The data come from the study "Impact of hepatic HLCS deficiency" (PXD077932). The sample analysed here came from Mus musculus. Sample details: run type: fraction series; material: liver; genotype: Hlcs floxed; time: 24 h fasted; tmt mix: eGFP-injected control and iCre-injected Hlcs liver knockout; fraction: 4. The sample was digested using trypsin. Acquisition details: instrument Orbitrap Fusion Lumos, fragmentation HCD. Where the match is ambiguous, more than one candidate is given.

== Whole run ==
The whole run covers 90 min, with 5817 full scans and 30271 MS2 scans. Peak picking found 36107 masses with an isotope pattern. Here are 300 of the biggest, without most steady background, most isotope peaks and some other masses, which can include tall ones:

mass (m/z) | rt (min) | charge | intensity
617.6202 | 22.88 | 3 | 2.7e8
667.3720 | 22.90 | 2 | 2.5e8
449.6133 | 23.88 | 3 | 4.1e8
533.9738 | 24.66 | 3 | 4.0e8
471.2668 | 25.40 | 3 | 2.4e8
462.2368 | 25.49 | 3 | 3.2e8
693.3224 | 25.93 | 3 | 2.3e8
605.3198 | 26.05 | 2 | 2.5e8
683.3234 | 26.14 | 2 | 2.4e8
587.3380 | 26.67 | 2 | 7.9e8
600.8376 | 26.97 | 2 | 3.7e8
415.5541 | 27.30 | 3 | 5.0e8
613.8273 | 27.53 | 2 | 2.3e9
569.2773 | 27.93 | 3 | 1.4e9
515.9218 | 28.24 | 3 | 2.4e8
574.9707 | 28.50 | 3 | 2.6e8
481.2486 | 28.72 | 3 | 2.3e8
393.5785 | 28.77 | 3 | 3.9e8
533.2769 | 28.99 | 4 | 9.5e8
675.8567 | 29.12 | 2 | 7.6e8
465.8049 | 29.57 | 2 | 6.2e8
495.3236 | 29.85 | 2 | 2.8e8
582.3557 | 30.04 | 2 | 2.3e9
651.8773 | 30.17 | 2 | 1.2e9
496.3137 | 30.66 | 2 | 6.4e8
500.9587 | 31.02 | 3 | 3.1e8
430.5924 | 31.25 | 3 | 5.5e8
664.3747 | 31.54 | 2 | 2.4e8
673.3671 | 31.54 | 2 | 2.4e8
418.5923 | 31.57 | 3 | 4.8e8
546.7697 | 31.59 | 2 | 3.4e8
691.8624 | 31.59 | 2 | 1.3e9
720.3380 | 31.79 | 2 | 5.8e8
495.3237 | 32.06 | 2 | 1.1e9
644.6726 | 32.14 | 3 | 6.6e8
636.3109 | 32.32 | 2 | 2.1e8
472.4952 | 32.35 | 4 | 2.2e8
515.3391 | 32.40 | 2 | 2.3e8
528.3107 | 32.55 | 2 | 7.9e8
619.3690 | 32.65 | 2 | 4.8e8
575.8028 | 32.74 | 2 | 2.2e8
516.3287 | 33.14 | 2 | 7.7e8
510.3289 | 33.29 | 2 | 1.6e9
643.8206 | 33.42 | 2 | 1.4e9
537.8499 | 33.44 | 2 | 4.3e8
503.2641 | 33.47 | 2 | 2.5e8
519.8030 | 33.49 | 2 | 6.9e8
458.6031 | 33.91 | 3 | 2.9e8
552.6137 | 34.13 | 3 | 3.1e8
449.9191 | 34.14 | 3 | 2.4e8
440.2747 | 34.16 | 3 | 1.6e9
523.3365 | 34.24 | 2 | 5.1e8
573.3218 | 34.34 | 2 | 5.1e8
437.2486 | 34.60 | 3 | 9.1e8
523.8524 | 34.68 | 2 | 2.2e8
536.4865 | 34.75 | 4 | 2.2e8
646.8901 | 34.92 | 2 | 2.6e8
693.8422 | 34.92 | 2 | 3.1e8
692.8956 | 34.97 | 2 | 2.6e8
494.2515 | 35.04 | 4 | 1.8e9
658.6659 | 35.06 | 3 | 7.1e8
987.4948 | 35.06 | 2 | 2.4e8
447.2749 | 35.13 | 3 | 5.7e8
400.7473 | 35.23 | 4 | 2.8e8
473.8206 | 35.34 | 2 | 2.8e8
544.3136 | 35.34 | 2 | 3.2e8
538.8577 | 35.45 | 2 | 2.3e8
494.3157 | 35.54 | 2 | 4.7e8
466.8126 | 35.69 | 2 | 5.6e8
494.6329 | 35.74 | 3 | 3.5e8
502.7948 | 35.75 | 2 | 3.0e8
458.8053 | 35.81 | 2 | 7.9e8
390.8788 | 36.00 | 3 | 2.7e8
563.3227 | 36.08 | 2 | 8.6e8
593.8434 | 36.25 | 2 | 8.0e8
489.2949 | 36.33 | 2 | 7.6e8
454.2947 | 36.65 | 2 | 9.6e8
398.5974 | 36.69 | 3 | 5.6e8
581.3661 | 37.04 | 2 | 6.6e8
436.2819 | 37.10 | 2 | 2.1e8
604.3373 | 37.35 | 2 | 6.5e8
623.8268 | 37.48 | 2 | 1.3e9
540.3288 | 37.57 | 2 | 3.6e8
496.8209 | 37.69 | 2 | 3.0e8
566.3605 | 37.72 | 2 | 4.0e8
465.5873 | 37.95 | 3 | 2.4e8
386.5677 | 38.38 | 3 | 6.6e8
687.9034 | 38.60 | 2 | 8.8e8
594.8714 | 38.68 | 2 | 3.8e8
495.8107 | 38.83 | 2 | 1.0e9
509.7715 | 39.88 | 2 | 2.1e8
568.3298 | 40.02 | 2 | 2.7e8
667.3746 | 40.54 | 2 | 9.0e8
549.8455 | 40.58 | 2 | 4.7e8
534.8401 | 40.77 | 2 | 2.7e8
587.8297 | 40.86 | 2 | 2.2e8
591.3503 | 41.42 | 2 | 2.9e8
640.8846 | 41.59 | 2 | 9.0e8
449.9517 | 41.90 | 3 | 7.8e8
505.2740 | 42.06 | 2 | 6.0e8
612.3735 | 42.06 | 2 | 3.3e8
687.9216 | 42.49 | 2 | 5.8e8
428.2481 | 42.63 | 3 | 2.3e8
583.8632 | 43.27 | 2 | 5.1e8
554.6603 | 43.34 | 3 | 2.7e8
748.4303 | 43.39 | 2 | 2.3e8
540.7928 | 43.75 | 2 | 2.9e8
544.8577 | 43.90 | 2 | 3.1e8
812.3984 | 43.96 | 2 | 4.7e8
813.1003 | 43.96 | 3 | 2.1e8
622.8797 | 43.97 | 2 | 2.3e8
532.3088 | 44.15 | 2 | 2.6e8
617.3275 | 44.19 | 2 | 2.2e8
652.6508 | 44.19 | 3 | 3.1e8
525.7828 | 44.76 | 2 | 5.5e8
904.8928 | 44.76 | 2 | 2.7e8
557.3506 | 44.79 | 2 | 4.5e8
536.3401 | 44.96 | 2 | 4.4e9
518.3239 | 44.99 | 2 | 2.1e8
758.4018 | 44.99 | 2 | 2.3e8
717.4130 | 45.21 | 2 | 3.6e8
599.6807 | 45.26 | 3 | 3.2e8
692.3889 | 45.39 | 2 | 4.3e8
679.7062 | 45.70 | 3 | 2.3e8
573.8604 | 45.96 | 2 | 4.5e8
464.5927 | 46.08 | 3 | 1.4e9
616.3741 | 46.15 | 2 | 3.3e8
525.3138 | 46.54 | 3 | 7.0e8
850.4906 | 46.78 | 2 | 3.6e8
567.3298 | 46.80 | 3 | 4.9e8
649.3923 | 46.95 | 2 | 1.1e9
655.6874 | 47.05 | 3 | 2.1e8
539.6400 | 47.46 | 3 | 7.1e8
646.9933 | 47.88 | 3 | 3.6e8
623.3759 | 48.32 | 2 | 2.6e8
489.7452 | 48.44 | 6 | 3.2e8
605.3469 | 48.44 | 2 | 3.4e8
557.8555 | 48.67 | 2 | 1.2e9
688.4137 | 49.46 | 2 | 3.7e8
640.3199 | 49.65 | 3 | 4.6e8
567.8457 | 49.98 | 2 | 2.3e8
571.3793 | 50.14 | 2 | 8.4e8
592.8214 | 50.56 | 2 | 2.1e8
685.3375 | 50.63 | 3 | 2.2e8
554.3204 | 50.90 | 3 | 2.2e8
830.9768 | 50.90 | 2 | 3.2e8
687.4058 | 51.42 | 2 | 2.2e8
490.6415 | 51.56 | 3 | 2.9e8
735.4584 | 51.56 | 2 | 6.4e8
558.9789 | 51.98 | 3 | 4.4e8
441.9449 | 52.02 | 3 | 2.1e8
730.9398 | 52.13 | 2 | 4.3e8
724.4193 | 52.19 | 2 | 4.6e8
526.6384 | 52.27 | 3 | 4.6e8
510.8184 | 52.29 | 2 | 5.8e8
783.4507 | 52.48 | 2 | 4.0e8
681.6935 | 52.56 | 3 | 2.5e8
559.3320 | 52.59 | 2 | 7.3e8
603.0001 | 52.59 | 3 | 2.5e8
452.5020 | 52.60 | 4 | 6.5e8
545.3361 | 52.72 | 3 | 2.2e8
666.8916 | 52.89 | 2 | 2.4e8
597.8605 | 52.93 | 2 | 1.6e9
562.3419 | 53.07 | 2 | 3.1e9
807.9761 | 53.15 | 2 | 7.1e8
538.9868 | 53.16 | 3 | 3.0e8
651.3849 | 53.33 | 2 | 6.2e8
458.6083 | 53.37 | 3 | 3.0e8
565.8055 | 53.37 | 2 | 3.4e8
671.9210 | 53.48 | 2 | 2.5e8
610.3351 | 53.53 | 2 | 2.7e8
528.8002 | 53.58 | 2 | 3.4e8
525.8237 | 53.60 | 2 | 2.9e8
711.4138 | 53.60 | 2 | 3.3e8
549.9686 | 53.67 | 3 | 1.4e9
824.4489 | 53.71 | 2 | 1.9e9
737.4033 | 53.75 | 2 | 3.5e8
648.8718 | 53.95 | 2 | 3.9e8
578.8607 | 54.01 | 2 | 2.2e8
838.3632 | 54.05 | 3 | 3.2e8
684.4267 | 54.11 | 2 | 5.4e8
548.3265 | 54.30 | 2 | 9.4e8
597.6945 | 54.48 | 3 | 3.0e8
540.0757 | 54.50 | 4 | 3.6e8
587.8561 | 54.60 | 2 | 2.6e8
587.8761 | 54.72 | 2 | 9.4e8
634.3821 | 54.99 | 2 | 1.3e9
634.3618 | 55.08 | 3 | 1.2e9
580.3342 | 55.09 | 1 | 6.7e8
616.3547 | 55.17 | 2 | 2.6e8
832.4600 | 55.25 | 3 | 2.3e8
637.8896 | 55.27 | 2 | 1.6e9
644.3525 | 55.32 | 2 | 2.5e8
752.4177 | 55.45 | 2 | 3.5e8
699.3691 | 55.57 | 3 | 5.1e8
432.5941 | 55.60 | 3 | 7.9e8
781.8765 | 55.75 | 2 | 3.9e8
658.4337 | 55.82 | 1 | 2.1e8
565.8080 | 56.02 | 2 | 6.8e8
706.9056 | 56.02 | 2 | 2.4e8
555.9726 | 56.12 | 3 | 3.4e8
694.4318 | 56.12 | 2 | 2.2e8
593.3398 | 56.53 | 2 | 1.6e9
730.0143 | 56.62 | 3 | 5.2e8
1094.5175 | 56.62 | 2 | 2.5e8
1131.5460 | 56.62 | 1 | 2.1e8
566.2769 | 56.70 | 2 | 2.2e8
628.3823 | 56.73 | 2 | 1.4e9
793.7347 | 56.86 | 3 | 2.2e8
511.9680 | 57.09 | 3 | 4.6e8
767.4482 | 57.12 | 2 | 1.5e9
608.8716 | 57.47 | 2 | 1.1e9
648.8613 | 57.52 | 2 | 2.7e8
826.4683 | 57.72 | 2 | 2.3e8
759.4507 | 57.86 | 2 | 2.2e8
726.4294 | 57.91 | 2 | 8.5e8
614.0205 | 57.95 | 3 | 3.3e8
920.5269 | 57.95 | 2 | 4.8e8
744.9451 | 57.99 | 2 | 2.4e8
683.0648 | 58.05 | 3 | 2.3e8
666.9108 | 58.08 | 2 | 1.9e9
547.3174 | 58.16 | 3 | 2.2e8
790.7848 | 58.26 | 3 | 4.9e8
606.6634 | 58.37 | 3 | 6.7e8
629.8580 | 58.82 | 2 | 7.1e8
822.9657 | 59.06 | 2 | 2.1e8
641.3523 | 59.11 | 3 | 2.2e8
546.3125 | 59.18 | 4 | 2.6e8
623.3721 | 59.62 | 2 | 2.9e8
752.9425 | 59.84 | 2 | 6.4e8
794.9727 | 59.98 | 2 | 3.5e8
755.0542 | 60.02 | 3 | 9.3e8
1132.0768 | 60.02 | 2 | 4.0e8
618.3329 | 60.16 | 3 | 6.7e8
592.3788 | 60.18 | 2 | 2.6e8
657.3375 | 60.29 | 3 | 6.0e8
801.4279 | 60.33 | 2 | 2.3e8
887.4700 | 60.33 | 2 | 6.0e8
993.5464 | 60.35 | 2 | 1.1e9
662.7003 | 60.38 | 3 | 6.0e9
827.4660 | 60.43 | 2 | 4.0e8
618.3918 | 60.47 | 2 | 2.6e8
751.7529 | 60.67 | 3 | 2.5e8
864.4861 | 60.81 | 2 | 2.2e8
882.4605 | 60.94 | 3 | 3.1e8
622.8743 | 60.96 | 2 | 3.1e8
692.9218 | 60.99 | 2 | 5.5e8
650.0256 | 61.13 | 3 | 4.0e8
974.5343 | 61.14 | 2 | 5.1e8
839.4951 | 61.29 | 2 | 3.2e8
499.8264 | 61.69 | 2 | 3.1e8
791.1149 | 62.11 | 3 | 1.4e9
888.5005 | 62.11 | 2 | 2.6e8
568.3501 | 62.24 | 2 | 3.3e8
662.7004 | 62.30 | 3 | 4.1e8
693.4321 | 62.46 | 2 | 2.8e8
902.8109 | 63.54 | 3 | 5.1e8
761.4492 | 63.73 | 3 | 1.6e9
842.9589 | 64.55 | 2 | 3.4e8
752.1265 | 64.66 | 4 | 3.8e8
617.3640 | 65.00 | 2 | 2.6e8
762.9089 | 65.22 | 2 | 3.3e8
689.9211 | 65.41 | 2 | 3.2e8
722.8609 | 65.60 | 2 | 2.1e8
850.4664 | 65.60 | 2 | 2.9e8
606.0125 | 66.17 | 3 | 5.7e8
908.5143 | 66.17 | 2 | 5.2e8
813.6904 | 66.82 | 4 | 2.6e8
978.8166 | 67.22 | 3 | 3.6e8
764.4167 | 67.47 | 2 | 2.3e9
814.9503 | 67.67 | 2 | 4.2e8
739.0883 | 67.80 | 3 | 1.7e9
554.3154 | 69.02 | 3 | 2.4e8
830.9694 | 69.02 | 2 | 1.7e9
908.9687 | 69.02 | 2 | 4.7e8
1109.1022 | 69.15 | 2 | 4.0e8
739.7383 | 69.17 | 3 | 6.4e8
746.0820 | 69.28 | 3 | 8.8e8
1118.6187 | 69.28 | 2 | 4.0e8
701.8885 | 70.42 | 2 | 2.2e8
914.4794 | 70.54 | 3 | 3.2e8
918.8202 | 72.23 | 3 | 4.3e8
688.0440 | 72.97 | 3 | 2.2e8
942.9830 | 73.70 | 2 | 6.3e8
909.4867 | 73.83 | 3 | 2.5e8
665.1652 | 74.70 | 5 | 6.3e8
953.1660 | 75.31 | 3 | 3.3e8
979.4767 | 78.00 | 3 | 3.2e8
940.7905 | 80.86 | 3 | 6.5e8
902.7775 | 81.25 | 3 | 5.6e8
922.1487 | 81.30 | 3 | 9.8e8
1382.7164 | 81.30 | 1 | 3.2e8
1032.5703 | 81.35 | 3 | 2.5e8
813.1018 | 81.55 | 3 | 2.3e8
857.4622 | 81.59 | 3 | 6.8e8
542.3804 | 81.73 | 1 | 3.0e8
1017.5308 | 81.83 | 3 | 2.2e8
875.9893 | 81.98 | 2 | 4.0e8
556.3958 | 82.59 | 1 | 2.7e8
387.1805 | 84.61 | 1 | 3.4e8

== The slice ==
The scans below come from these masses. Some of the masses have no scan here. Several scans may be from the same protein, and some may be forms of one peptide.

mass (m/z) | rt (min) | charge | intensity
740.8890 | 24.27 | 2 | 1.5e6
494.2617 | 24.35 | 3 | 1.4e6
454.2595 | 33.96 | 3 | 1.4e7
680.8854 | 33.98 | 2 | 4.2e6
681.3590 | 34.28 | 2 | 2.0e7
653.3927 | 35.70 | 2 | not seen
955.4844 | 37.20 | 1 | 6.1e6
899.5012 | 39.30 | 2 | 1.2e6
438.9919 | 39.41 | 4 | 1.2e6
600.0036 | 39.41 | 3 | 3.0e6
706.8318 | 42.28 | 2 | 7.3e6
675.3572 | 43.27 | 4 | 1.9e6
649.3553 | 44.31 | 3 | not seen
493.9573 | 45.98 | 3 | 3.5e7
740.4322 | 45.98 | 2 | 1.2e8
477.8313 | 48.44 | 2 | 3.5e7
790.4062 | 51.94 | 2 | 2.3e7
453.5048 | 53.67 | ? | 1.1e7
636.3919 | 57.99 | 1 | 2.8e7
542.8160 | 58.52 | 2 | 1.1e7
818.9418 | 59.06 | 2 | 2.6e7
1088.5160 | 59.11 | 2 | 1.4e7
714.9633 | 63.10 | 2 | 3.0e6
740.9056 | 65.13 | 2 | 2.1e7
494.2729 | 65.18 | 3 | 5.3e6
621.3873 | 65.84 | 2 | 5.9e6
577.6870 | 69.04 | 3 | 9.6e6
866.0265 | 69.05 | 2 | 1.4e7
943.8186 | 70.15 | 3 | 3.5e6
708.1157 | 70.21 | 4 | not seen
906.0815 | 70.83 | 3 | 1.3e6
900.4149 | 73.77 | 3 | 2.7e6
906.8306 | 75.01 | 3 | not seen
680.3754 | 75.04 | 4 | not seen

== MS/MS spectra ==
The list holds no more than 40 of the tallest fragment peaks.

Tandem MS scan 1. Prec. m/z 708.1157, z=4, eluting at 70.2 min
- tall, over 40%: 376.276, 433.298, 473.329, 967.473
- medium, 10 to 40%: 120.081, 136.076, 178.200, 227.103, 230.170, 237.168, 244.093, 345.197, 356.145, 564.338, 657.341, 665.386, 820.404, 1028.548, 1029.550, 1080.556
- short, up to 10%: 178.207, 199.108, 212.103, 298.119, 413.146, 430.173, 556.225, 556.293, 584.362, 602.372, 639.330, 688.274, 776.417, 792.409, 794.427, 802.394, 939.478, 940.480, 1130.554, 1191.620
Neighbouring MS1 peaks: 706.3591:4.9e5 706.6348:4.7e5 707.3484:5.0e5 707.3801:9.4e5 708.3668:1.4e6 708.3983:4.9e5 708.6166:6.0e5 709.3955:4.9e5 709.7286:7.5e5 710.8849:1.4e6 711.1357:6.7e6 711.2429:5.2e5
Matched peaks:
Imm-F: 120.081
Imm-Y: 136.076
int PE-CO: 199.108
int PN: 212.103
int PE: 227.103
cleaved tag: 230.170
y2^2: 237.168
b1: 345.197
int PEE: 356.145
y1: 376.276
y2: 473.329
int PEEAE: 556.225
b3: 556.293
y3-H2O: 584.362
y3: 602.372
b4-H2O: 639.330
b4: 657.341
a5: 792.409
b5-H2O: 802.394
b5: 820.404
a6: 939.478
a6 M+1: 940.480
b6: 967.473
y7: 1028.548
y7 M+1: 1029.550
b7: 1080.556
y8: 1191.620
Plausible peptides:
1. [TMT6plex]-DPNTYFIVGTAMVYPEEAEPK[TMT6plex] | secure
From: DNA damage-binding protein 1 (Ddb1, Q3U1J4)

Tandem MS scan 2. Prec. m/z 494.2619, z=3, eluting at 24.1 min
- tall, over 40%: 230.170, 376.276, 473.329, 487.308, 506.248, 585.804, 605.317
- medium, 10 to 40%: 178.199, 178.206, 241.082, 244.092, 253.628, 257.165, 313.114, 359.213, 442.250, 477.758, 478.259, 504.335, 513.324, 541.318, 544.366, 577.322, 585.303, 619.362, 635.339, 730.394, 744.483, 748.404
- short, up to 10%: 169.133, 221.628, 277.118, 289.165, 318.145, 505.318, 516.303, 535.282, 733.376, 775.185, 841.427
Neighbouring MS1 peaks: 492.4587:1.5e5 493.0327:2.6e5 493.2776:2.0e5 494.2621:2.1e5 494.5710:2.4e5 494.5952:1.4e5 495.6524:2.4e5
Matched peaks:
cleaved tag: 230.170
int DQ: 244.092
b1: 359.213
y1: 376.276
b2-CH4SO: 442.250
a2: 478.259
y2-NH3: 487.308
y2: 504.335
b2: 506.248
b3-CH4SO: 541.318
a3: 577.322
b3: 605.317
y3: 619.362
y4-H2O: 730.394
b4: 733.376
y4: 748.404
Plausible peptides:
1. [TMT6plex]-EM[Oxidation]VQEDQK[TMT6plex] | secure
From: ADP-ribosylation factor-binding protein GGA1 (Gga1, Q8R0H9)

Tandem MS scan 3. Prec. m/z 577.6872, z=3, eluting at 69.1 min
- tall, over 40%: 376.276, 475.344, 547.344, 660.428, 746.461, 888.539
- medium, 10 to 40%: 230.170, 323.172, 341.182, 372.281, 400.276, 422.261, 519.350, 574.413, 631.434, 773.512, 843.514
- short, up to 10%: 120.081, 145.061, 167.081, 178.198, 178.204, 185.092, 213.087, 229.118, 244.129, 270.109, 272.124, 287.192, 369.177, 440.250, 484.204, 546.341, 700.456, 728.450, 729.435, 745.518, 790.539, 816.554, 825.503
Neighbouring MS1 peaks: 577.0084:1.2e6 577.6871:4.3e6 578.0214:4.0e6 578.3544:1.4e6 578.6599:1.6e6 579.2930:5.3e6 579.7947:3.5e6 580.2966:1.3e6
Matched peaks:
Imm-F: 120.081
int DP-CO: 185.092
int DP: 213.087
int ID: 229.118
cleaved tag: 230.170
int PN[Deamidated]G: 270.109
int N[Deamidated]GV: 272.124
b1: 287.192
int PN[Deamidated]GV: 369.177
a2: 372.281
y1: 376.276
b2: 400.276
y6^2: 422.261
y2: 475.344
a3: 519.350
b3: 547.344
y3: 574.413
y4: 631.434
b4: 660.428
y5-NH3: 729.435
a5: 745.518
y5: 746.461
b5: 773.512
y6: 843.514
b6: 888.539
Plausible peptides:
1. [TMT6plex]-GLFIIDPN[Deamidated]GVVK[TMT6plex] | secure
From: Thioredoxin-dependent peroxide reductase, mitochondrial (Prdx3, P20108)

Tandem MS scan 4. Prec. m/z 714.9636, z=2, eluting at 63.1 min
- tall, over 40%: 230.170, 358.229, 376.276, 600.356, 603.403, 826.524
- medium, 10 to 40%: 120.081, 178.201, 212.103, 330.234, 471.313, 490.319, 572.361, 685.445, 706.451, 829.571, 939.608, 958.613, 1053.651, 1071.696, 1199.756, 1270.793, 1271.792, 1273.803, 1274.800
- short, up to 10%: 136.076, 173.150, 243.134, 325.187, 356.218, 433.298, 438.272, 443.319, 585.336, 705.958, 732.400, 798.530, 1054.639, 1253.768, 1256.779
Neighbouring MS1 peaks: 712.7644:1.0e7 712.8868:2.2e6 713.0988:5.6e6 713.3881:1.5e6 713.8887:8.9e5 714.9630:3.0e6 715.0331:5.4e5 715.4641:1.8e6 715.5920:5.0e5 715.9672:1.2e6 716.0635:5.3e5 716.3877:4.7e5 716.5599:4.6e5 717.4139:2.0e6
Matched peaks:
cleaved tag: 230.170
int LE: 243.134
a1: 330.234
int LEL: 356.218
b1: 358.229
y1: 376.276
a2: 443.319
b2: 471.313
y2: 490.319
a3: 572.361
b3: 600.356
y3: 603.403
precursor-H2O^2: 705.958
precursor-NH3^2: 706.451
a5: 798.530
b5: 826.524
y5: 829.571
b6: 939.608
y6: 958.613
b7: 1053.651
y7: 1071.696
Plausible peptides:
1. [TMT6plex]-QLELILNK[TMT6plex] | secure
From: Aldo-keto reductase family 1 member D1 (Akr1d1, Q8VCX1)

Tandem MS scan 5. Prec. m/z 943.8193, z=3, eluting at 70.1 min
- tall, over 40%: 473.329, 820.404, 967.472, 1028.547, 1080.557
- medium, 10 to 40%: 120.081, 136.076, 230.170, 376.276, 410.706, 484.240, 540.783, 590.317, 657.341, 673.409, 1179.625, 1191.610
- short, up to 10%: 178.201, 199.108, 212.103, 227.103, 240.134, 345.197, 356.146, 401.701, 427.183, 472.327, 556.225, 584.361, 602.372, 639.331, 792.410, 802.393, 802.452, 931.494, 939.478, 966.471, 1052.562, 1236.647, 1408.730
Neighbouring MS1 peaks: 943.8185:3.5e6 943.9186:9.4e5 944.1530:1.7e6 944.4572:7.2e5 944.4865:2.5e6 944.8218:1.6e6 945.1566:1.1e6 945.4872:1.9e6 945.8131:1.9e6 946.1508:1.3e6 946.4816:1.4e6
Same neutral mass as scan 1, at another charge and at about the same time. Shared peaks include that scan's b5, b6, b7, y1, y2, y3, y7 and y8.
Matched peaks:
Imm-F: 120.081
Imm-Y: 136.076
int PE-CO: 199.108
int PN: 212.103
int PE: 227.103
cleaved tag: 230.170
b1: 345.197
int PEE: 356.146
y1: 376.276
int PEEA: 427.183
y2: 473.329
int PEEAE: 556.225
y3-H2O: 584.361
y3: 602.372
b4-H2O: 639.331
b4: 657.341
y4: 673.409
a5: 792.410
b5-H2O: 802.393
y5: 802.452
b5: 820.404
y6: 931.494
a6: 939.478
b6: 967.472
y7: 1028.547
a7: 1052.562
b7: 1080.557
b8: 1179.625
y8: 1191.610
b9: 1236.647
b11: 1408.730
Plausible peptides:
1. [TMT6plex]-DPNTYFIVGTAMVYPEEAEPK[TMT6plex] | secure
From: DNA damage-binding protein 1 (Ddb1, Q3U1J4)

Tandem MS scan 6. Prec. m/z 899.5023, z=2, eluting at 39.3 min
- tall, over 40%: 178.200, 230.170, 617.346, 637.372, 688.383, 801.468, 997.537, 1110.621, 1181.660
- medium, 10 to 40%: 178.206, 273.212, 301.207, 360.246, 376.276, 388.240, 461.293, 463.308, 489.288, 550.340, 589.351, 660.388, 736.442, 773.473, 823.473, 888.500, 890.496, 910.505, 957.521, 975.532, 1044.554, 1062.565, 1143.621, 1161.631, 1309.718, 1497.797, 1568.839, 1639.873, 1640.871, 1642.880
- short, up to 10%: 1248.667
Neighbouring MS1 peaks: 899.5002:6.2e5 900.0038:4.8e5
Matched peaks:
cleaved tag: 230.170
a1: 273.212
b1: 301.207
a2: 360.246
y1: 376.276
b2: 388.240
a3: 461.293
y2: 463.308
b3: 489.288
y3: 550.340
a4: 589.351
b4: 617.346
y4: 637.372
a5: 660.388
b5: 688.383
y5: 736.442
a6: 773.473
b6: 801.468
y6: 823.473
b7: 888.500
precursor-H2O^2: 890.496
y7: 910.505
b8-H2O: 957.521
b8: 975.532
y8: 997.537
b9-H2O: 1044.554
b9: 1062.565
y9: 1110.621
b10-H2O: 1143.621
b10: 1161.631
y10: 1181.660
b11: 1248.667
y11: 1309.718
y13: 1497.797
Plausible peptides:
1. [TMT6plex]-ASTQALSSSVSSSK[TMT6plex] | secure
From: DNA damage-binding protein 1 (Ddb1, Q3U1J4)

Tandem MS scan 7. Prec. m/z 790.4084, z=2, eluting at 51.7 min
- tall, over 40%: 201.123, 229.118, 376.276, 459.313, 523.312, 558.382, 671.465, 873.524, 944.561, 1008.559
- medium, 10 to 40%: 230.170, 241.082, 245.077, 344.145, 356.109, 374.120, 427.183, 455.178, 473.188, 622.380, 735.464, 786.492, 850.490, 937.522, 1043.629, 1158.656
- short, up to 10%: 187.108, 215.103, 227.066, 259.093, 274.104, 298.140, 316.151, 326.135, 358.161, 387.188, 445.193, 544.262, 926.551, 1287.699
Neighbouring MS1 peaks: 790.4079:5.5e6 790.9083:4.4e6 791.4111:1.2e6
Matched peaks:
a2: 201.123
b2: 229.118
cleaved tag: 230.170
int ASD: 274.104
int SDL-H2O: 298.140
int SDL: 316.151
int EDV-H2O: 326.135
int EDV: 344.145
int EED-H2O: 356.109
b3: 358.161
int EED: 374.120
y1: 376.276
int ASDL: 387.188
a4: 445.193
b4-H2O: 455.178
y2-CH4SO: 459.313
b4: 473.188
y2: 523.312
y3-CH4SO: 558.382
y3: 622.380
y4-CH4SO: 671.465
y4: 735.464
y5-CH4SO: 786.492
y5: 850.490
y6-CH4SO: 873.524
y6: 937.522
y7-CH4SO: 944.561
y7: 1008.559
y8-CH4SO: 1043.629
y9-CH4SO: 1158.656
y10-CH4SO: 1287.699
Plausible peptides:
1. VEEDVASDLVM[Oxidation]K[TMT6plex] | secure
From: UDP-glucose:glycoprotein glucosyltransferase 1 (Uggt1, Q6P5E4)

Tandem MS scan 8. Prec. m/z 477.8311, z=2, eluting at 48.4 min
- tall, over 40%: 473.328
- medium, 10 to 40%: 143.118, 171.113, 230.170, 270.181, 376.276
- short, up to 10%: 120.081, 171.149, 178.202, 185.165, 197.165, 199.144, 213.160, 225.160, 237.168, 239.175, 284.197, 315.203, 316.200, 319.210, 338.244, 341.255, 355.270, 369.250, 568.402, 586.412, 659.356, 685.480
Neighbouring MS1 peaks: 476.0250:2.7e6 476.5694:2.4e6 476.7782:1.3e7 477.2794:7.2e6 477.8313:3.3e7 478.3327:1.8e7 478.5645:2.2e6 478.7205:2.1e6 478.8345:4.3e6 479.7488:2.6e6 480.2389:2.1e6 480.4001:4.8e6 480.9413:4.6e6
Matched peaks:
a2: 143.118
b2: 171.113
int VV-CO: 171.149
int IV-CO: 185.165
int VV: 199.144
int IV: 213.160
cleaved tag: 230.170
b3: 270.181
a4: 341.255
b4: 369.250
y1: 376.276
y2: 473.328
y3-H2O: 568.402
y3: 586.412
y4: 685.480
Plausible peptides:
1. GIVVIPK[TMT6plex] | secure
From: Aldo-keto reductase family 1 member D1 (Akr1d1, Q8VCX1)

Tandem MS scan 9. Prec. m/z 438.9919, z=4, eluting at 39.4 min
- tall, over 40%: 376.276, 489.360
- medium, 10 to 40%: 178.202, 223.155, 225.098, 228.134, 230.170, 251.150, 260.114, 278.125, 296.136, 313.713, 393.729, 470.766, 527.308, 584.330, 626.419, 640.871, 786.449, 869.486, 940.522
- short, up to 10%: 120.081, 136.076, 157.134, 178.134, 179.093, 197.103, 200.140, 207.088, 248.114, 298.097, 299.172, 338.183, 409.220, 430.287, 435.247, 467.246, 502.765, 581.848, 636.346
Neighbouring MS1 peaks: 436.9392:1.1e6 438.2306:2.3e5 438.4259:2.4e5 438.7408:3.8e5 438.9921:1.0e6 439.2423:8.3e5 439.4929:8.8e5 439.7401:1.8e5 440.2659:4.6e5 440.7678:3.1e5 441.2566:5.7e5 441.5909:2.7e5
Matched peaks:
a2: 157.134
int SH-CO: 197.103
int LN-CO: 200.140
int SH-H2O: 207.088
int HL-CO: 223.155
int SH: 225.098
int LN: 228.134
cleaved tag: 230.170
int HL: 251.150
int ASH-H2O: 278.125
int ASH: 296.136
int C[Carbamidomethyl]H: 298.097
int NLA: 299.172
y3^2: 313.713
int SHL: 338.183
y1: 376.276
y4^2: 393.729
b4: 409.220
y5-CH4SO^2: 435.247
y5^2: 467.246
y6-CH4SO^2: 470.766
y2: 489.360
y6^2: 502.765
y3: 626.419
b6: 636.346
y4: 786.449
y5-CH4SO: 869.486
y6-CH4SO: 940.522
Plausible peptides:
1. LASHLNLAM[Oxidation]C[Carbamidomethyl]HLK[TMT6plex] | secure
From: Peptidyl-prolyl cis-trans isomerase FKBP4 (Fkbp4, P30416)

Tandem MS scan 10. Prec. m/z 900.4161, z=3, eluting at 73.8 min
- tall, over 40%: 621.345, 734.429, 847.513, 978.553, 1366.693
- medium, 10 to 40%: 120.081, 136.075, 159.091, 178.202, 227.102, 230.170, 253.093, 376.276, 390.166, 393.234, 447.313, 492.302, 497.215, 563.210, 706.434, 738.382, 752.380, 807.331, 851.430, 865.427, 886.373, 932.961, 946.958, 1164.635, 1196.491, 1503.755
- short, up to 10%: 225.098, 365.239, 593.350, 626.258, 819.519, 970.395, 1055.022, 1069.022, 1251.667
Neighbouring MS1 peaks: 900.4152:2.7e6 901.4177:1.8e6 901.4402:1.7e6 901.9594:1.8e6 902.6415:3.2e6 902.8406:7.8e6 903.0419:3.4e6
Matched peaks:
Imm-F: 120.081
Imm-Y: 136.075
Imm-W: 159.091
int DH-CO: 225.098
int PE: 227.102
cleaved tag: 230.170
int DH: 253.093
a1: 365.239
int PEY: 390.166
b1: 393.234
b2: 492.302
int PFHD: 497.215
y4: 563.210
a3: 593.350
b3: 621.345
int PFHDE: 626.258
a4: 706.434
b4: 734.429
b10^2: 752.380
y6: 807.331
a5: 819.519
b5: 847.513
b12^2: 865.427
b13^2: 946.958
y7: 970.395
b6: 978.553
b15^2: 1069.022
b7: 1164.635
y9: 1196.491
b8: 1251.667
b9: 1366.693
b10: 1503.755
Plausible peptides:
1. [TMT6plex]-YVELLMWSDHPEYPFHDEY | secure
From: Aldo-keto reductase family 1 member D1 (Akr1d1, Q8VCX1)

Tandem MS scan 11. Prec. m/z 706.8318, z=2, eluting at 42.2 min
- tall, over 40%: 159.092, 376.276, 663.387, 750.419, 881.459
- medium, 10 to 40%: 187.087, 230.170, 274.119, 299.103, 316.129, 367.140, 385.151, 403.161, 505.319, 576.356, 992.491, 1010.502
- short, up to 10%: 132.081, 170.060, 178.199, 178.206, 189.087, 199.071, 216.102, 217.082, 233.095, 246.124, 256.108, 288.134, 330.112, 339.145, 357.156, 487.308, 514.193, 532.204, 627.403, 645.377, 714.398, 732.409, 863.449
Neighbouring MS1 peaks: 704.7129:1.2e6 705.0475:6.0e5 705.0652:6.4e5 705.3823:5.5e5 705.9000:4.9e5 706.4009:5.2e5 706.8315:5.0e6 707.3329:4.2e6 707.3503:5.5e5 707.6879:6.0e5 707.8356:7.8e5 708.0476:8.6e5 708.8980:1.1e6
Matched peaks:
Imm-W: 159.092
a2: 189.087
b2-H2O: 199.071
b2: 217.082
cleaved tag: 230.170
int SW-CO: 246.124
int SW-H2O: 256.108
int SW: 274.119
int WE-CO: 288.134
int WE: 316.129
y1: 376.276
b3-H2O: 385.151
b3: 403.161
y2-H2O: 487.308
y2: 505.319
b4-H2O: 514.193
b4: 532.204
y3: 576.356
y4-H2O: 645.377
y4: 663.387
y5-H2O: 732.409
y5: 750.419
y6-H2O: 863.449
y6: 881.459
y7-H2O: 992.491
y7: 1010.502
Plausible peptides:
1. ESWEMSSAEK[TMT6plex] | secure
From: Peptidyl-prolyl cis-trans isomerase FKBP4 (Fkbp4, P30416)

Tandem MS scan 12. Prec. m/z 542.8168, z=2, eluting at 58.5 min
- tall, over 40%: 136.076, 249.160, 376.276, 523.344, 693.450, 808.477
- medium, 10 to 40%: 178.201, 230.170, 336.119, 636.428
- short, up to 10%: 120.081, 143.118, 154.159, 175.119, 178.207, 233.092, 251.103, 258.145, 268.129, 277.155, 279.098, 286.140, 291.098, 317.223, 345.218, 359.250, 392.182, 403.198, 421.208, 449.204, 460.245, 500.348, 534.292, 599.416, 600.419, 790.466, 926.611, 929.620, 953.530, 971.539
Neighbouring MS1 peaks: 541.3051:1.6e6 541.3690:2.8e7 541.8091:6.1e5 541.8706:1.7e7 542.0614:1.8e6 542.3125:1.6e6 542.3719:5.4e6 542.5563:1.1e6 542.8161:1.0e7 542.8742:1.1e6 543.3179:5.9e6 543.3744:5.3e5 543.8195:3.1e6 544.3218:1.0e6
Matched peaks:
Imm-F: 120.081
Imm-Y: 136.076
cleaved tag: 230.170
a2: 249.160
int YD-CO: 251.103
b2: 277.155
int YD: 279.098
int DGL: 286.140
int YDG: 336.119
y1-NH3: 359.250
y1: 376.276
b3: 392.182
a4: 421.208
b4: 449.204
y2: 523.344
y3: 636.428
y4: 693.450
y5-H2O: 790.466
y5: 808.477
y6-H2O: 953.530
y6: 971.539
Plausible peptides:
1. LYDGLFK[TMT6plex] | secure
From: DNA damage-binding protein 1 (Ddb1, Q3U1J4)

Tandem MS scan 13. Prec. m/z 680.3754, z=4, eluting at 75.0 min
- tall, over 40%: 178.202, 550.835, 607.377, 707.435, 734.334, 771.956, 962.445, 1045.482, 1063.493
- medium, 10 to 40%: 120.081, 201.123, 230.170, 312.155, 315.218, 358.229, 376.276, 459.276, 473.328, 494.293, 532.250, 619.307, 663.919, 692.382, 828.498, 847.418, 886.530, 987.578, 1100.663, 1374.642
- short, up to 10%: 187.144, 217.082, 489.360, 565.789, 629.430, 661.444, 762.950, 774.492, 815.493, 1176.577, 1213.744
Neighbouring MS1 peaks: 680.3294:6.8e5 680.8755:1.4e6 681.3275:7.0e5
Matched peaks:
int SL: 201.123
int DT: 217.082
cleaved tag: 230.170
y3^2: 315.218
b1: 358.229
y1: 376.276
b2: 459.276
y2: 473.328
y7^2: 494.293
y8^2: 550.835
y9^2: 607.377
b3: 619.307
y3: 629.430
y10^2: 663.919
y11^2: 707.435
b4: 734.334
y12-H2O^2: 762.950
y12^2: 771.956
y5: 815.493
y13^2: 828.498
b5: 847.418
y6: 886.530
b6: 962.445
y7: 987.578
b7-H2O: 1045.482
b7: 1063.493
y8: 1100.663
b8: 1176.577
y9: 1213.744
b10-H2O: 1374.642
Plausible peptides:
1. [TMT6plex]-QTC[Carbamidomethyl]DLDTLESLLLTAADRPK[TMT6plex] | secure
From: UDP-glucose:glycoprotein glucosyltransferase 1 (Uggt1, Q6P5E4)

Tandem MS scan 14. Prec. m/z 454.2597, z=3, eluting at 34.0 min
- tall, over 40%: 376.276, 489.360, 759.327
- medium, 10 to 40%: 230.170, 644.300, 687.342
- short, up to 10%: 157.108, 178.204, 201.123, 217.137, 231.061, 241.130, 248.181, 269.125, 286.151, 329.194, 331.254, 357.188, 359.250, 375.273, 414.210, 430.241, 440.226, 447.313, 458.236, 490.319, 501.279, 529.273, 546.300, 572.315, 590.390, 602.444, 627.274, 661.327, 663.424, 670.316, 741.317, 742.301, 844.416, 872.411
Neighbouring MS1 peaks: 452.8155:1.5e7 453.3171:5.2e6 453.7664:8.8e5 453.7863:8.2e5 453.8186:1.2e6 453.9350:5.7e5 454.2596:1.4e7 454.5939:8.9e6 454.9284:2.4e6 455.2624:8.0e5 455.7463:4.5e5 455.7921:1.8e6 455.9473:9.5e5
Matched peaks:
cleaved tag: 230.170
int DD: 231.061
b2-NH3: 269.125
b2: 286.151
a3: 329.194
b3: 357.188
y1-NH3: 359.250
y1: 376.276
a4: 430.241
b4-H2O: 440.226
b4: 458.236
y2: 489.360
a5: 501.279
b5: 529.273
y3: 602.444
b6-NH3: 627.274
b6: 644.300
b7-H2O: 741.317
b7-NH3: 742.301
b7: 759.327
a8: 844.416
b8: 872.411
Plausible peptides:
1. REATADDLIK[TMT6plex] | secure
From: DNA damage-binding protein 1 (Ddb1, Q3U1J4)

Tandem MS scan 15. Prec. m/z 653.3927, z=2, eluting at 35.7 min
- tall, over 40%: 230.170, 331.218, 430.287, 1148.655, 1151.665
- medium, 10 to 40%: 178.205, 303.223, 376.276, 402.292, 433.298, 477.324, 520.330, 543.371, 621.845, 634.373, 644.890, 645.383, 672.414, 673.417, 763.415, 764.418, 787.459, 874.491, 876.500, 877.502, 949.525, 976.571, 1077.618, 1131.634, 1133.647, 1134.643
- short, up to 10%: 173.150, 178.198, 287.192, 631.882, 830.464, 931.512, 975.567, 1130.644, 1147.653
Matched peaks:
cleaved tag: 230.170
a1: 303.223
b1: 331.218
y1: 376.276
a2: 402.292
b2: 430.287
y2: 433.298
y3: 520.330
b3: 543.371
y4: 634.373
b4: 672.414
y5: 763.415
y6: 876.500
y7: 975.567
Plausible peptides:
1. [TMT6plex]-TVLENSGK[TMT6plex] | secure
From: Glycerophosphocholine phosphodiesterase GPCPD1 (Gpcpd1, Q8C0L9)

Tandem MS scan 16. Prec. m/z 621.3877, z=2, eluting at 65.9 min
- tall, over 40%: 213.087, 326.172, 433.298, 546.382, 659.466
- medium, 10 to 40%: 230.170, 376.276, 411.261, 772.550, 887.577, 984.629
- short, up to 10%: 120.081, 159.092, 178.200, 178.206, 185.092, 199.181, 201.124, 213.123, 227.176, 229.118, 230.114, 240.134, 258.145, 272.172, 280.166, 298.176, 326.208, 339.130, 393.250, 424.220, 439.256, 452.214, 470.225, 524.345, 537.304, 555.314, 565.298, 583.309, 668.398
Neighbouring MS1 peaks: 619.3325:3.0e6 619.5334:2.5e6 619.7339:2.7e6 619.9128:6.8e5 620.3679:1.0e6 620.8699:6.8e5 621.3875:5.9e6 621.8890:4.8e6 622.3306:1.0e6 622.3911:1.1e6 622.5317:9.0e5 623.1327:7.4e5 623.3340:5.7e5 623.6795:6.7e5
Matched peaks:
int PD-CO: 185.092
int LI-CO: 199.181
int DL-CO: 201.124
int PD: 213.087
int LI: 227.176
int DL: 229.118
cleaved tag: 230.170
b3-H2O: 240.134
b3: 258.145
int LPD: 326.172
y1: 376.276
y2: 433.298
int LPDL: 439.256
b5-H2O: 452.214
b5: 470.225
y3: 546.382
a6: 555.314
b6-H2O: 565.298
b6: 583.309
y4: 659.466
y5: 772.550
y6: 887.577
y7: 984.629
Plausible peptides:
1. SGLPDLILGK[TMT6plex] | secure
From: Epidermal growth factor receptor substrate 15 (Eps15, P42567)

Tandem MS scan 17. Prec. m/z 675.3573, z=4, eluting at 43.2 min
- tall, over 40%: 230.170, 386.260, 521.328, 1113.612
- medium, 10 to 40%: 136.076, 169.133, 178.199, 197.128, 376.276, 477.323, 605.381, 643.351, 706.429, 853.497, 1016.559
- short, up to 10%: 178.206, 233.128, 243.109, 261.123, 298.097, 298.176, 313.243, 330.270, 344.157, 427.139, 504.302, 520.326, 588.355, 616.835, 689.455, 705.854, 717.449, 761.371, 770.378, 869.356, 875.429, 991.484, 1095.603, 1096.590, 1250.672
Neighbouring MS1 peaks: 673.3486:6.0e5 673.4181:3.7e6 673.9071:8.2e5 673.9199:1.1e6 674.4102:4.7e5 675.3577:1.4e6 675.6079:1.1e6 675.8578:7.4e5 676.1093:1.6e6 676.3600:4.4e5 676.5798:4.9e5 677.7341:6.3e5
Matched peaks:
Imm-Y: 136.076
int PV-CO: 169.133
int PV: 197.128
cleaved tag: 230.170
int PY-CO: 233.128
int NQ: 243.109
int PY: 261.123
int C[Carbamidomethyl]H: 298.097
int PVT: 298.176
int TNQ: 344.157
y1: 376.276
int EC[Carbamidomethyl]H: 427.139
y2: 477.323
b2-NH3: 504.302
b2: 521.328
y3-NH3: 588.355
y3: 605.381
y8-H2O^2: 616.835
a4: 689.455
y9^2: 705.854
y4: 706.429
b4: 717.449
y10-H2O^2: 761.371
y10^2: 770.378
y5: 853.497
y12-NH3^2: 875.429
y14^2: 991.484
y6: 1016.559
y7-H2O: 1095.603
y7-NH3: 1096.590
y7: 1113.612
y8: 1250.672
Plausible peptides:
1. YK[TMT6plex]PVTNQVEC[Carbamidomethyl]HPYFTQTK[TMT6plex] | secure
From: Aldo-keto reductase family 1 member D1 (Akr1d1, Q8VCX1)

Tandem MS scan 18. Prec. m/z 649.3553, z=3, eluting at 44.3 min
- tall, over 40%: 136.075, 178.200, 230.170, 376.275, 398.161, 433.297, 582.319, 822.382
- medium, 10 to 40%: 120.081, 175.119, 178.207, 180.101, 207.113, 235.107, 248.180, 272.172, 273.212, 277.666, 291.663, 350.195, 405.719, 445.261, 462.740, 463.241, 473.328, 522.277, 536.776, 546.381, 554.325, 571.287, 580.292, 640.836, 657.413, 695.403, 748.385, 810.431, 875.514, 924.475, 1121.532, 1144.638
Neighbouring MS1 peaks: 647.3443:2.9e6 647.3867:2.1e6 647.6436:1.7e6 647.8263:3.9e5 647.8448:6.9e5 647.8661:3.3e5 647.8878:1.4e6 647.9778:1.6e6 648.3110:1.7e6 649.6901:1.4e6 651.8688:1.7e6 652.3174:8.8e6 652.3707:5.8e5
Matched peaks:
Imm-F: 120.081
int FS-CO: 207.113
cleaved tag: 230.170
int FS: 235.107
b3^2: 291.663
y1: 376.275
b5^2: 405.719
y2: 433.297
b2: 445.261
b6^2: 462.740
y3: 546.381
a3: 554.325
b3: 582.319
y4-NH3: 657.413
b4: 695.403
b11-H2O^2: 748.385
b5: 810.431
y6: 875.514
b6: 924.475
Plausible peptides:
1. [TMT6plex]-SQHLDNFSNQIGK[TMT6plex] | secure
From: Coagulation factor V (F5, O88783)

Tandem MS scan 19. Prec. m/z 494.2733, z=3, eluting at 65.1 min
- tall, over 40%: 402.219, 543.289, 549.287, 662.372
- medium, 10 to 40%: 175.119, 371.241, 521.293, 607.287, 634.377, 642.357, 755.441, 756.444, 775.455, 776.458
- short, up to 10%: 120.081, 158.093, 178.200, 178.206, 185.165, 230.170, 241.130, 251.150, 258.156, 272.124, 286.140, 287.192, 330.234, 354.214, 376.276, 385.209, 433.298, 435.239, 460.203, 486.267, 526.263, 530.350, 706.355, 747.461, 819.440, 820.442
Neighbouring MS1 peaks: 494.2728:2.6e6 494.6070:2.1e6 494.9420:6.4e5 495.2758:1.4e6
Matched peaks:
Imm-F: 120.081
y1-NH3: 158.093
y1: 175.119
cleaved tag: 230.170
y2-CH4SO: 258.156
int VGD: 272.124
int GDL: 286.140
b1: 287.192
y3-CH4SO: 371.241
int LVGD: 385.209
b2: 402.219
y3: 435.239
y4-CH4SO: 486.267
a3: 521.293
y5-CH4SO: 543.289
b3: 549.287
y5: 607.287
a4: 634.377
y6-CH4SO: 642.357
b4: 662.372
y6: 706.355
a5: 747.461
y7-CH4SO: 755.441
b5: 775.455
y7: 819.440
Plausible peptides:
1. [TMT6plex]-GDFILVGDLM[Oxidation]R | secure
From: DNA damage-binding protein 1 (Ddb1, Q3U1J4)

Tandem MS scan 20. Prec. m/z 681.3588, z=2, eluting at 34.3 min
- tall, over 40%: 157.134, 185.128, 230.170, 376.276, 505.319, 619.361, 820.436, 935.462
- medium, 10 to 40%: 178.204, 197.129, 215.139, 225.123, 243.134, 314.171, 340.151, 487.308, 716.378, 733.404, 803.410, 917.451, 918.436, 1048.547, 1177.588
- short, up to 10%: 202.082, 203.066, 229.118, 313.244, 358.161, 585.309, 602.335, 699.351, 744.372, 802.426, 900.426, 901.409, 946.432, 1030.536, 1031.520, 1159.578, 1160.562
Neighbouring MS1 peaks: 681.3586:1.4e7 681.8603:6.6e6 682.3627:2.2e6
Matched peaks:
a2: 157.134
b2: 185.128
int SN: 202.082
int DS: 203.066
int LE-CO: 215.139
int LE-H2O: 225.123
int LD: 229.118
cleaved tag: 230.170
int LE: 243.134
b3: 314.171
int ELD-H2O: 340.151
int ELD: 358.161
y1: 376.276
y2-H2O: 487.308
y2: 505.319
y3-NH3: 602.335
y3: 619.361
y4-NH3: 716.378
y4: 733.404
y5-H2O: 802.426
y5-NH3: 803.410
y5: 820.436
y6-H2O: 917.451
y6-NH3: 918.436
y6: 935.462
y7-H2O: 1030.536
y7-NH3: 1031.520
y7: 1048.547
y8-H2O: 1159.578
y8-NH3: 1160.562
y8: 1177.588
Plausible peptides:
1. ALELDSNNEK[TMT6plex] | secure
From: Peptidyl-prolyl cis-trans isomerase FKBP4 (Fkbp4, P30416)

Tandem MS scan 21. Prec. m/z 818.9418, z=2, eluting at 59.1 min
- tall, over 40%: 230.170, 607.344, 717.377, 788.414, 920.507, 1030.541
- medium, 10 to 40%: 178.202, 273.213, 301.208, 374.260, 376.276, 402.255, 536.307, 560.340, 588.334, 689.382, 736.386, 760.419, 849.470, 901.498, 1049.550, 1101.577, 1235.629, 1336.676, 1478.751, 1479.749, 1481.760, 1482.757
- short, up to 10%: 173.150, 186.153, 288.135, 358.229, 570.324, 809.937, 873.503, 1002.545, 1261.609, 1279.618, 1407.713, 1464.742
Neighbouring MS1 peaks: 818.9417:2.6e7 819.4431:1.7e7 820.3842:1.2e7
Matched peaks:
cleaved tag: 230.170
a1: 273.213
int TW: 288.135
b1: 301.208
a2: 374.260
y1: 376.276
b2: 402.255
y2: 536.307
a3: 560.340
b3-H2O: 570.324
b3: 588.334
y3: 607.344
a4: 689.382
b4: 717.377
y4: 736.386
a5: 760.419
b5: 788.414
precursor-H2O^2: 809.937
y5: 849.470
a6: 873.503
b6: 901.498
y6: 920.507
a7: 1002.545
b7: 1030.541
y7: 1049.550
b8: 1101.577
y8: 1235.629
b9: 1261.609
y9: 1336.676
Plausible peptides:
1. [TMT6plex]-ATWEALEAC[Carbamidomethyl]K[TMT6plex] | secure
From: Aldo-keto reductase family 1 member D1 (Akr1d1, Q8VCX1)

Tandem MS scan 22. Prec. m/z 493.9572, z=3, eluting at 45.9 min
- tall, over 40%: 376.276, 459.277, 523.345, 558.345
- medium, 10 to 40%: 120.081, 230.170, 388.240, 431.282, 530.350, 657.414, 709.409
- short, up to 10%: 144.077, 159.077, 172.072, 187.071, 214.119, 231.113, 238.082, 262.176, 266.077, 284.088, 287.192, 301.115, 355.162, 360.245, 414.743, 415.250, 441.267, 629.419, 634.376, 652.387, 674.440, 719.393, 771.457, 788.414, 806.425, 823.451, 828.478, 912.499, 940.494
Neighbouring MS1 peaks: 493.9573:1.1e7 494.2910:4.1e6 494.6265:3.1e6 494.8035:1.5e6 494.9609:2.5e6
Matched peaks:
Imm-F: 120.081
int NG-CO: 144.077
int GE-CO: 159.077
int NG: 172.072
int GE: 187.071
int VN: 214.119
cleaved tag: 230.170
y2^2: 262.176
b1: 287.192
int NGE: 301.115
a2: 360.245
y1: 376.276
b2: 388.240
a3: 431.282
b3-H2O: 441.267
b3: 459.277
y2: 523.345
a4: 530.350
b4: 558.345
a5: 629.419
y3-H2O: 634.376
y3: 652.387
b5: 657.414
y4: 709.409
b6: 771.457
y5-NH3: 806.425
y5: 823.451
b7: 828.478
b8-NH3: 940.494
Plausible peptides:
1. [TMT6plex]-GTAVVNGEFK[TMT6plex] | secure
From: Thioredoxin-dependent peroxide reductase, mitochondrial (Prdx3, P20108)

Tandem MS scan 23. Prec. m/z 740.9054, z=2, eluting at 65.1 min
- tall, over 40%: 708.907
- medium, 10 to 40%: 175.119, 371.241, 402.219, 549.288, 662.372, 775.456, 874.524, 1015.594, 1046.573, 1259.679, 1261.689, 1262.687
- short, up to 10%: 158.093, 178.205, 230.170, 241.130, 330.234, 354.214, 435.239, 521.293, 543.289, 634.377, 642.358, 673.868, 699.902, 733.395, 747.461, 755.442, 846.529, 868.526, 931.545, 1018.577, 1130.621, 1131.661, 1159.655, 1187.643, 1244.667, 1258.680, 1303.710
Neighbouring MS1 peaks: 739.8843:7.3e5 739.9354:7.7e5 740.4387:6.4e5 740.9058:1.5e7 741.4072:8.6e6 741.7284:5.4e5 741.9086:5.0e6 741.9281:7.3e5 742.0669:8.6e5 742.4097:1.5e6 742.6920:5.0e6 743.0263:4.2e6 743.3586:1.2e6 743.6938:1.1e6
The same neutral mass as scan 19, at another charge and at about the same time. Shared peaks include scan 19's b2, b3, b4, b5, y1 and y3.
Matched peaks:
y1-NH3: 158.093
y1: 175.119
cleaved tag: 230.170
y3-CH4SO: 371.241
b2: 402.219
y3: 435.239
a3: 521.293
y5-CH4SO: 543.289
b3: 549.288
a4: 634.377
y6-CH4SO: 642.358
b4: 662.372
precursor-CH4SO^2: 708.907
a5: 747.461
y7-CH4SO: 755.442
b5: 775.456
a6: 846.529
y8-CH4SO: 868.526
b6: 874.524
b7: 931.545
y9-CH4SO: 1015.594
a8: 1018.577
b8: 1046.573
y10-CH4SO: 1130.621
a9: 1131.661
b9: 1159.655
Plausible peptides:
1. [TMT6plex]-GDFILVGDLM[Oxidation]R | secure
From: DNA damage-binding protein 1 (Ddb1, Q3U1J4)

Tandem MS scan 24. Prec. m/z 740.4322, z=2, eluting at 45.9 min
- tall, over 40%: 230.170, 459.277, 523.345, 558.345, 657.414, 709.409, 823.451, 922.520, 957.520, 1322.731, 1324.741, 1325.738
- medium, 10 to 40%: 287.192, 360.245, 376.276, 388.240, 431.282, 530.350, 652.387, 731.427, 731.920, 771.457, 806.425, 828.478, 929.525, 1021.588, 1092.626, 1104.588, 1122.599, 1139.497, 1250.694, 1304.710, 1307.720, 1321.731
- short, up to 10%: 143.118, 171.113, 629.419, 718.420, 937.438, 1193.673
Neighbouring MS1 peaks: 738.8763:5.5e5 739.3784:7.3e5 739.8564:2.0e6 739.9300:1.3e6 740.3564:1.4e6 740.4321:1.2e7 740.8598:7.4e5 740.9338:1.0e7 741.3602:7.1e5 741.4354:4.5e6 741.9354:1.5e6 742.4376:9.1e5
The same neutral mass as scan 22, in a different charge state and at about the same time. Shared peaks include scan 22's b5, b6, b7, y1, y2, y3, y4 and y5.
Matched peaks:
int AV-CO: 143.118
int AV: 171.113
cleaved tag: 230.170
b1: 287.192
a2: 360.245
y1: 376.276
b2: 388.240
a3: 431.282
b3: 459.277
y2: 523.345
a4: 530.350
b4: 558.345
a5: 629.419
y3: 652.387
b5: 657.414
y4: 709.409
precursor-H2O^2: 731.427
precursor-NH3^2: 731.920
b6: 771.457
y5-NH3: 806.425
y5: 823.451
b7: 828.478
y6: 922.520
a8: 929.525
b8: 957.520
y7: 1021.588
y8: 1092.626
b9: 1104.588
y9: 1193.673
Plausible peptides:
1. [TMT6plex]-GTAVVNGEFK[TMT6plex] | secure
From: Thioredoxin-dependent peroxide reductase, mitochondrial (Prdx3, P20108)

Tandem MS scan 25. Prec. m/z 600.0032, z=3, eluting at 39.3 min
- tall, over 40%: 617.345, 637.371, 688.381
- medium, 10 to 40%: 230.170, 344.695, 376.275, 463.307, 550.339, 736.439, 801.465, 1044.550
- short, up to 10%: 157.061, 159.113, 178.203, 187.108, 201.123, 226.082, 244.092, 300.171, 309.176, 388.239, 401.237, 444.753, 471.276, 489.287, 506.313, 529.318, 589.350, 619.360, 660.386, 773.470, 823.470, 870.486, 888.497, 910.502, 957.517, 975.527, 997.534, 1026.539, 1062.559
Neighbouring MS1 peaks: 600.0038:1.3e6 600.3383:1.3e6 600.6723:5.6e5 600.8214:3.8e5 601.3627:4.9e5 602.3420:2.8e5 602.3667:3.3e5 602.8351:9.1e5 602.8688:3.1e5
The same neutral mass as scan 6, in a different charge state and at about the same time. Shared peaks include that scan's y1, y2, y3, y4, y5, y6, y7 and y8.
Matched peaks:
int SV-CO: 159.113
int SV: 187.108
int LS: 201.123
cleaved tag: 230.170
y1: 376.275
b2: 388.239
y2: 463.307
b3-H2O: 471.276
b3: 489.287
y3: 550.339
a4: 589.350
b4: 617.345
y4-H2O: 619.360
y4: 637.371
a5: 660.386
b5: 688.381
y5: 736.439
a6: 773.470
b6: 801.465
y6: 823.470
b7-H2O: 870.486
b7: 888.497
y7: 910.502
b8-H2O: 957.517
b8: 975.527
y8: 997.534
b9-H2O: 1044.550
b9: 1062.559
Plausible peptides:
1. [TMT6plex]-ASTQALSSSVSSSK[TMT6plex] | secure
From: DNA damage-binding protein 1 (Ddb1, Q3U1J4)

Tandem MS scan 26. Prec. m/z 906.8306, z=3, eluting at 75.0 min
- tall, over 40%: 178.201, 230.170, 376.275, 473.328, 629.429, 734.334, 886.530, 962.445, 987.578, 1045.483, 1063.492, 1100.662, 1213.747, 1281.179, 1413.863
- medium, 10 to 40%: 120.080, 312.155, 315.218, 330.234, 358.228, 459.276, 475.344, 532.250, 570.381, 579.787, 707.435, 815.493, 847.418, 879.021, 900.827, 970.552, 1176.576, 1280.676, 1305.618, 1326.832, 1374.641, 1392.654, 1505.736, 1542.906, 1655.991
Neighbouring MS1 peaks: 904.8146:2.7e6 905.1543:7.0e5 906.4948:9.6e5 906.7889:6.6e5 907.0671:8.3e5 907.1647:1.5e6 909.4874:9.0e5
The same neutral mass as scan 13, in a different charge state and at about the same time. Shared peaks include scan 13's y3, y3^2, y5, y6, y7, y8, y9 and y11^2.
Matched peaks:
cleaved tag: 230.170
y3^2: 315.218
a1: 330.234
b1: 358.228
y1: 376.275
b2: 459.276
y2: 473.328
y3: 629.429
y11^2: 707.435
b4: 734.334
y5: 815.493
b5: 847.418
y14^2: 879.021
y6: 886.530
precursor-H2O^3: 900.827
b6: 962.445
y7-NH3: 970.552
y7: 987.578
b7-H2O: 1045.483
b7: 1063.492
y8: 1100.662
b8: 1176.576
y9: 1213.747
b9: 1305.618
y10: 1326.832
b10-H2O: 1374.641
b10: 1392.654
y11: 1413.863
b11: 1505.736
y12: 1542.906
y13: 1655.991
Plausible peptides:
1. [TMT6plex]-QTC[Carbamidomethyl]DLDTLESLLLTAADRPK[TMT6plex] | secure
From: UDP-glucose:glycoprotein glucosyltransferase 1 (Uggt1, Q6P5E4)

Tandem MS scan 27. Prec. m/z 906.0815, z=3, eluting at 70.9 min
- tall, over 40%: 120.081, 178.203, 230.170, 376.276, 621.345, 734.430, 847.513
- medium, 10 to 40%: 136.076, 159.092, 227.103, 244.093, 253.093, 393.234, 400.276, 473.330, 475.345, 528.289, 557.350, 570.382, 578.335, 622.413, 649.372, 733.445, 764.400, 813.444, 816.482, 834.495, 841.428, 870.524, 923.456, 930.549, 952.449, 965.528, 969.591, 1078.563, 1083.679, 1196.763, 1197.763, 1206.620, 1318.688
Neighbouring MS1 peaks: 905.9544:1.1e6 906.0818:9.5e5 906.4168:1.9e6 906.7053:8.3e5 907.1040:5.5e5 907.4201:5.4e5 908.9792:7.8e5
Matched peaks:
Imm-F: 120.081
Imm-Y: 136.076
Imm-W: 159.092
cleaved tag: 230.170
b1: 393.234
b3: 621.345
b4: 734.430
b5: 847.513
b6-CH4SO: 930.549
b9-CH4SO: 1318.688
Plausible peptides:
1. [TMT6plex]-YVELLM[Oxidation]WSDHPEYPFHDEY isolated at M+1 | uncertain
From: Aldo-keto reductase family 1 member D1 (Akr1d1, Q8VCX1), if the peptide is right

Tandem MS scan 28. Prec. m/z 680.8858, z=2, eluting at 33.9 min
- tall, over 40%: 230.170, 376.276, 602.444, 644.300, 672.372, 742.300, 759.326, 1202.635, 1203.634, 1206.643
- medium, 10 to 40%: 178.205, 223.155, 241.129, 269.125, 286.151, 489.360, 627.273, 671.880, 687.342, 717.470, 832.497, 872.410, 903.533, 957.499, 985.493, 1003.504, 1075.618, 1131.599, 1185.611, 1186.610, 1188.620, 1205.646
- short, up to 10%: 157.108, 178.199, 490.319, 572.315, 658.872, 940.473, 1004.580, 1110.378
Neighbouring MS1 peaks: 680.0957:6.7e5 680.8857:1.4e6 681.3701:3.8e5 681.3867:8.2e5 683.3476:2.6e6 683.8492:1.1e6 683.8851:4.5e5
The same neutral mass as scan 14, at another charge and at about the same time. The peaks in common include scan 14's b2, b6, b7, b8, y1, y2 and y3.
Matched peaks:
cleaved tag: 230.170
b2-NH3: 269.125
b2: 286.151
y1: 376.276
y2: 489.360
y3: 602.444
b6-NH3: 627.273
b6: 644.300
precursor-H2O^2: 671.880
precursor-NH3^2: 672.372
y4: 717.470
b7-NH3: 742.300
b7: 759.326
y5: 832.497
b8: 872.410
y6: 903.533
a9: 957.499
b9: 985.493
y7: 1004.580
y8: 1075.618
Plausible peptides:
1. REATADDLIK[TMT6plex] | secure
From: DNA damage-binding protein 1 (Ddb1, Q3U1J4)

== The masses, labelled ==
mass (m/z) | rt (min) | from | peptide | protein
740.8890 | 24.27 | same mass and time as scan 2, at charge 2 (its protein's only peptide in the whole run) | [TMT6plex]-EM[Oxidation]VQEDQK[TMT6plex] | Gga1 (rests on one peptide)
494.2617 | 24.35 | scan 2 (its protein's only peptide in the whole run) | [TMT6plex]-EM[Oxidation]VQEDQK[TMT6plex] | Gga1 (rests on one peptide)
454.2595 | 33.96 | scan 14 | REATADDLIK[TMT6plex] | Ddb1
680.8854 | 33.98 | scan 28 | REATADDLIK[TMT6plex] | Ddb1
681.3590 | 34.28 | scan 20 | ALELDSNNEK[TMT6plex] | Fkbp4
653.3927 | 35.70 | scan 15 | [TMT6plex]-TVLENSGK[TMT6plex] | Gpcpd1
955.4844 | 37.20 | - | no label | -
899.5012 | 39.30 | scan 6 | [TMT6plex]-ASTQALSSSVSSSK[TMT6plex] | Ddb1
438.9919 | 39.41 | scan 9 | LASHLNLAM[Oxidation]C[Carbamidomethyl]HLK[TMT6plex] | Fkbp4
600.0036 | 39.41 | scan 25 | [TMT6plex]-ASTQALSSSVSSSK[TMT6plex] | Ddb1
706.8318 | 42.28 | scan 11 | ESWEMSSAEK[TMT6plex] | Fkbp4
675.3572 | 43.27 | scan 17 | YK[TMT6plex]PVTNQVEC[Carbamidomethyl]HPYFTQTK[TMT6plex] | Akr1d1
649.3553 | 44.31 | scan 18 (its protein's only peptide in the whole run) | [TMT6plex]-SQHLDNFSNQIGK[TMT6plex] | F5 (rests on one peptide)
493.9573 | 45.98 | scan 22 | [TMT6plex]-GTAVVNGEFK[TMT6plex] | Prdx3
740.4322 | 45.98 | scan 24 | [TMT6plex]-GTAVVNGEFK[TMT6plex] | Prdx3
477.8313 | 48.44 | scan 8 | GIVVIPK[TMT6plex] | Akr1d1
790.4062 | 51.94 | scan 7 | VEEDVASDLVM[Oxidation]K[TMT6plex] | Uggt1
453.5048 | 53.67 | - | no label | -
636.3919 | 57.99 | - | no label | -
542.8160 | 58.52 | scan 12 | LYDGLFK[TMT6plex] | Ddb1
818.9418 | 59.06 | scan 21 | [TMT6plex]-ATWEALEAC[Carbamidomethyl]K[TMT6plex] | Akr1d1
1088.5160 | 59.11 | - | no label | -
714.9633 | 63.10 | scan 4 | [TMT6plex]-QLELILNK[TMT6plex] | Akr1d1
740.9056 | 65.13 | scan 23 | [TMT6plex]-GDFILVGDLM[Oxidation]R | Ddb1
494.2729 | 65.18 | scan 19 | [TMT6plex]-GDFILVGDLM[Oxidation]R | Ddb1
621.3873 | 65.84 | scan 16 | SGLPDLILGK[TMT6plex] | Eps15
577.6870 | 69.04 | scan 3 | [TMT6plex]-GLFIIDPN[Deamidated]GVVK[TMT6plex] | Prdx3
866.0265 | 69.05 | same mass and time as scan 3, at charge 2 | [TMT6plex]-GLFIIDPN[Deamidated]GVVK[TMT6plex] | Prdx3
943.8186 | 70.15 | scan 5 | [TMT6plex]-DPNTYFIVGTAMVYPEEAEPK[TMT6plex] | Ddb1
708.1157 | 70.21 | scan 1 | [TMT6plex]-DPNTYFIVGTAMVYPEEAEPK[TMT6plex] | Ddb1
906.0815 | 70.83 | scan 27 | [TMT6plex]-YVELLM[Oxidation]WSDHPEYPFHDEY isolated at M+1 (only a guess) | Akr1d1, if the peptide is right
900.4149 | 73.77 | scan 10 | [TMT6plex]-YVELLMWSDHPEYPFHDEY | Akr1d1
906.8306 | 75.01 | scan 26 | [TMT6plex]-QTC[Carbamidomethyl]DLDTLESLLLTAADRPK[TMT6plex] | Uggt1
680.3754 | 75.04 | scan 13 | [TMT6plex]-QTC[Carbamidomethyl]DLDTLESLLLTAADRPK[TMT6plex] | Uggt1

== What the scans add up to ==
- Scans 1, 5, 6, 12, 14, 19, 23, 25 and 28: 5 peptides of DNA damage-binding protein 1 (Ddb1, Q3U1J4). These scans cover residues 135-141, 756-769, 824-844, 918-928 and 1122-1131 of its 1140 residues.
- Scans 3, 22 and 24: 2 peptides of Thioredoxin-dependent peroxide reductase, mitochondrial (Prdx3, P20108). These scans cover residues 75-84 and 186-197 of its 257 residues.
- Scans 4, 8, 10, 17 and 21: 5 peptides of Aldo-keto reductase family 1 member D1 (Akr1d1, Q8VCX1). These scans cover residues 148-157, 174-181, 186-203, 266-272 and 307-325 of its 325 residues. Scan 27 may belong here too.
- Scans 7, 13 and 26: 2 peptides of UDP-glucose:glycoprotein glucosyltransferase 1 (Uggt1, Q6P5E4). These scans cover residues 157-176 and 938-949 of its 1551 residues.
- Scans 9, 11 and 20: 3 peptides of Peptidyl-prolyl cis-trans isomerase FKBP4 (Fkbp4, P30416). These scans cover residues 257-266, 319-331 and 345-354 of its 458 residues.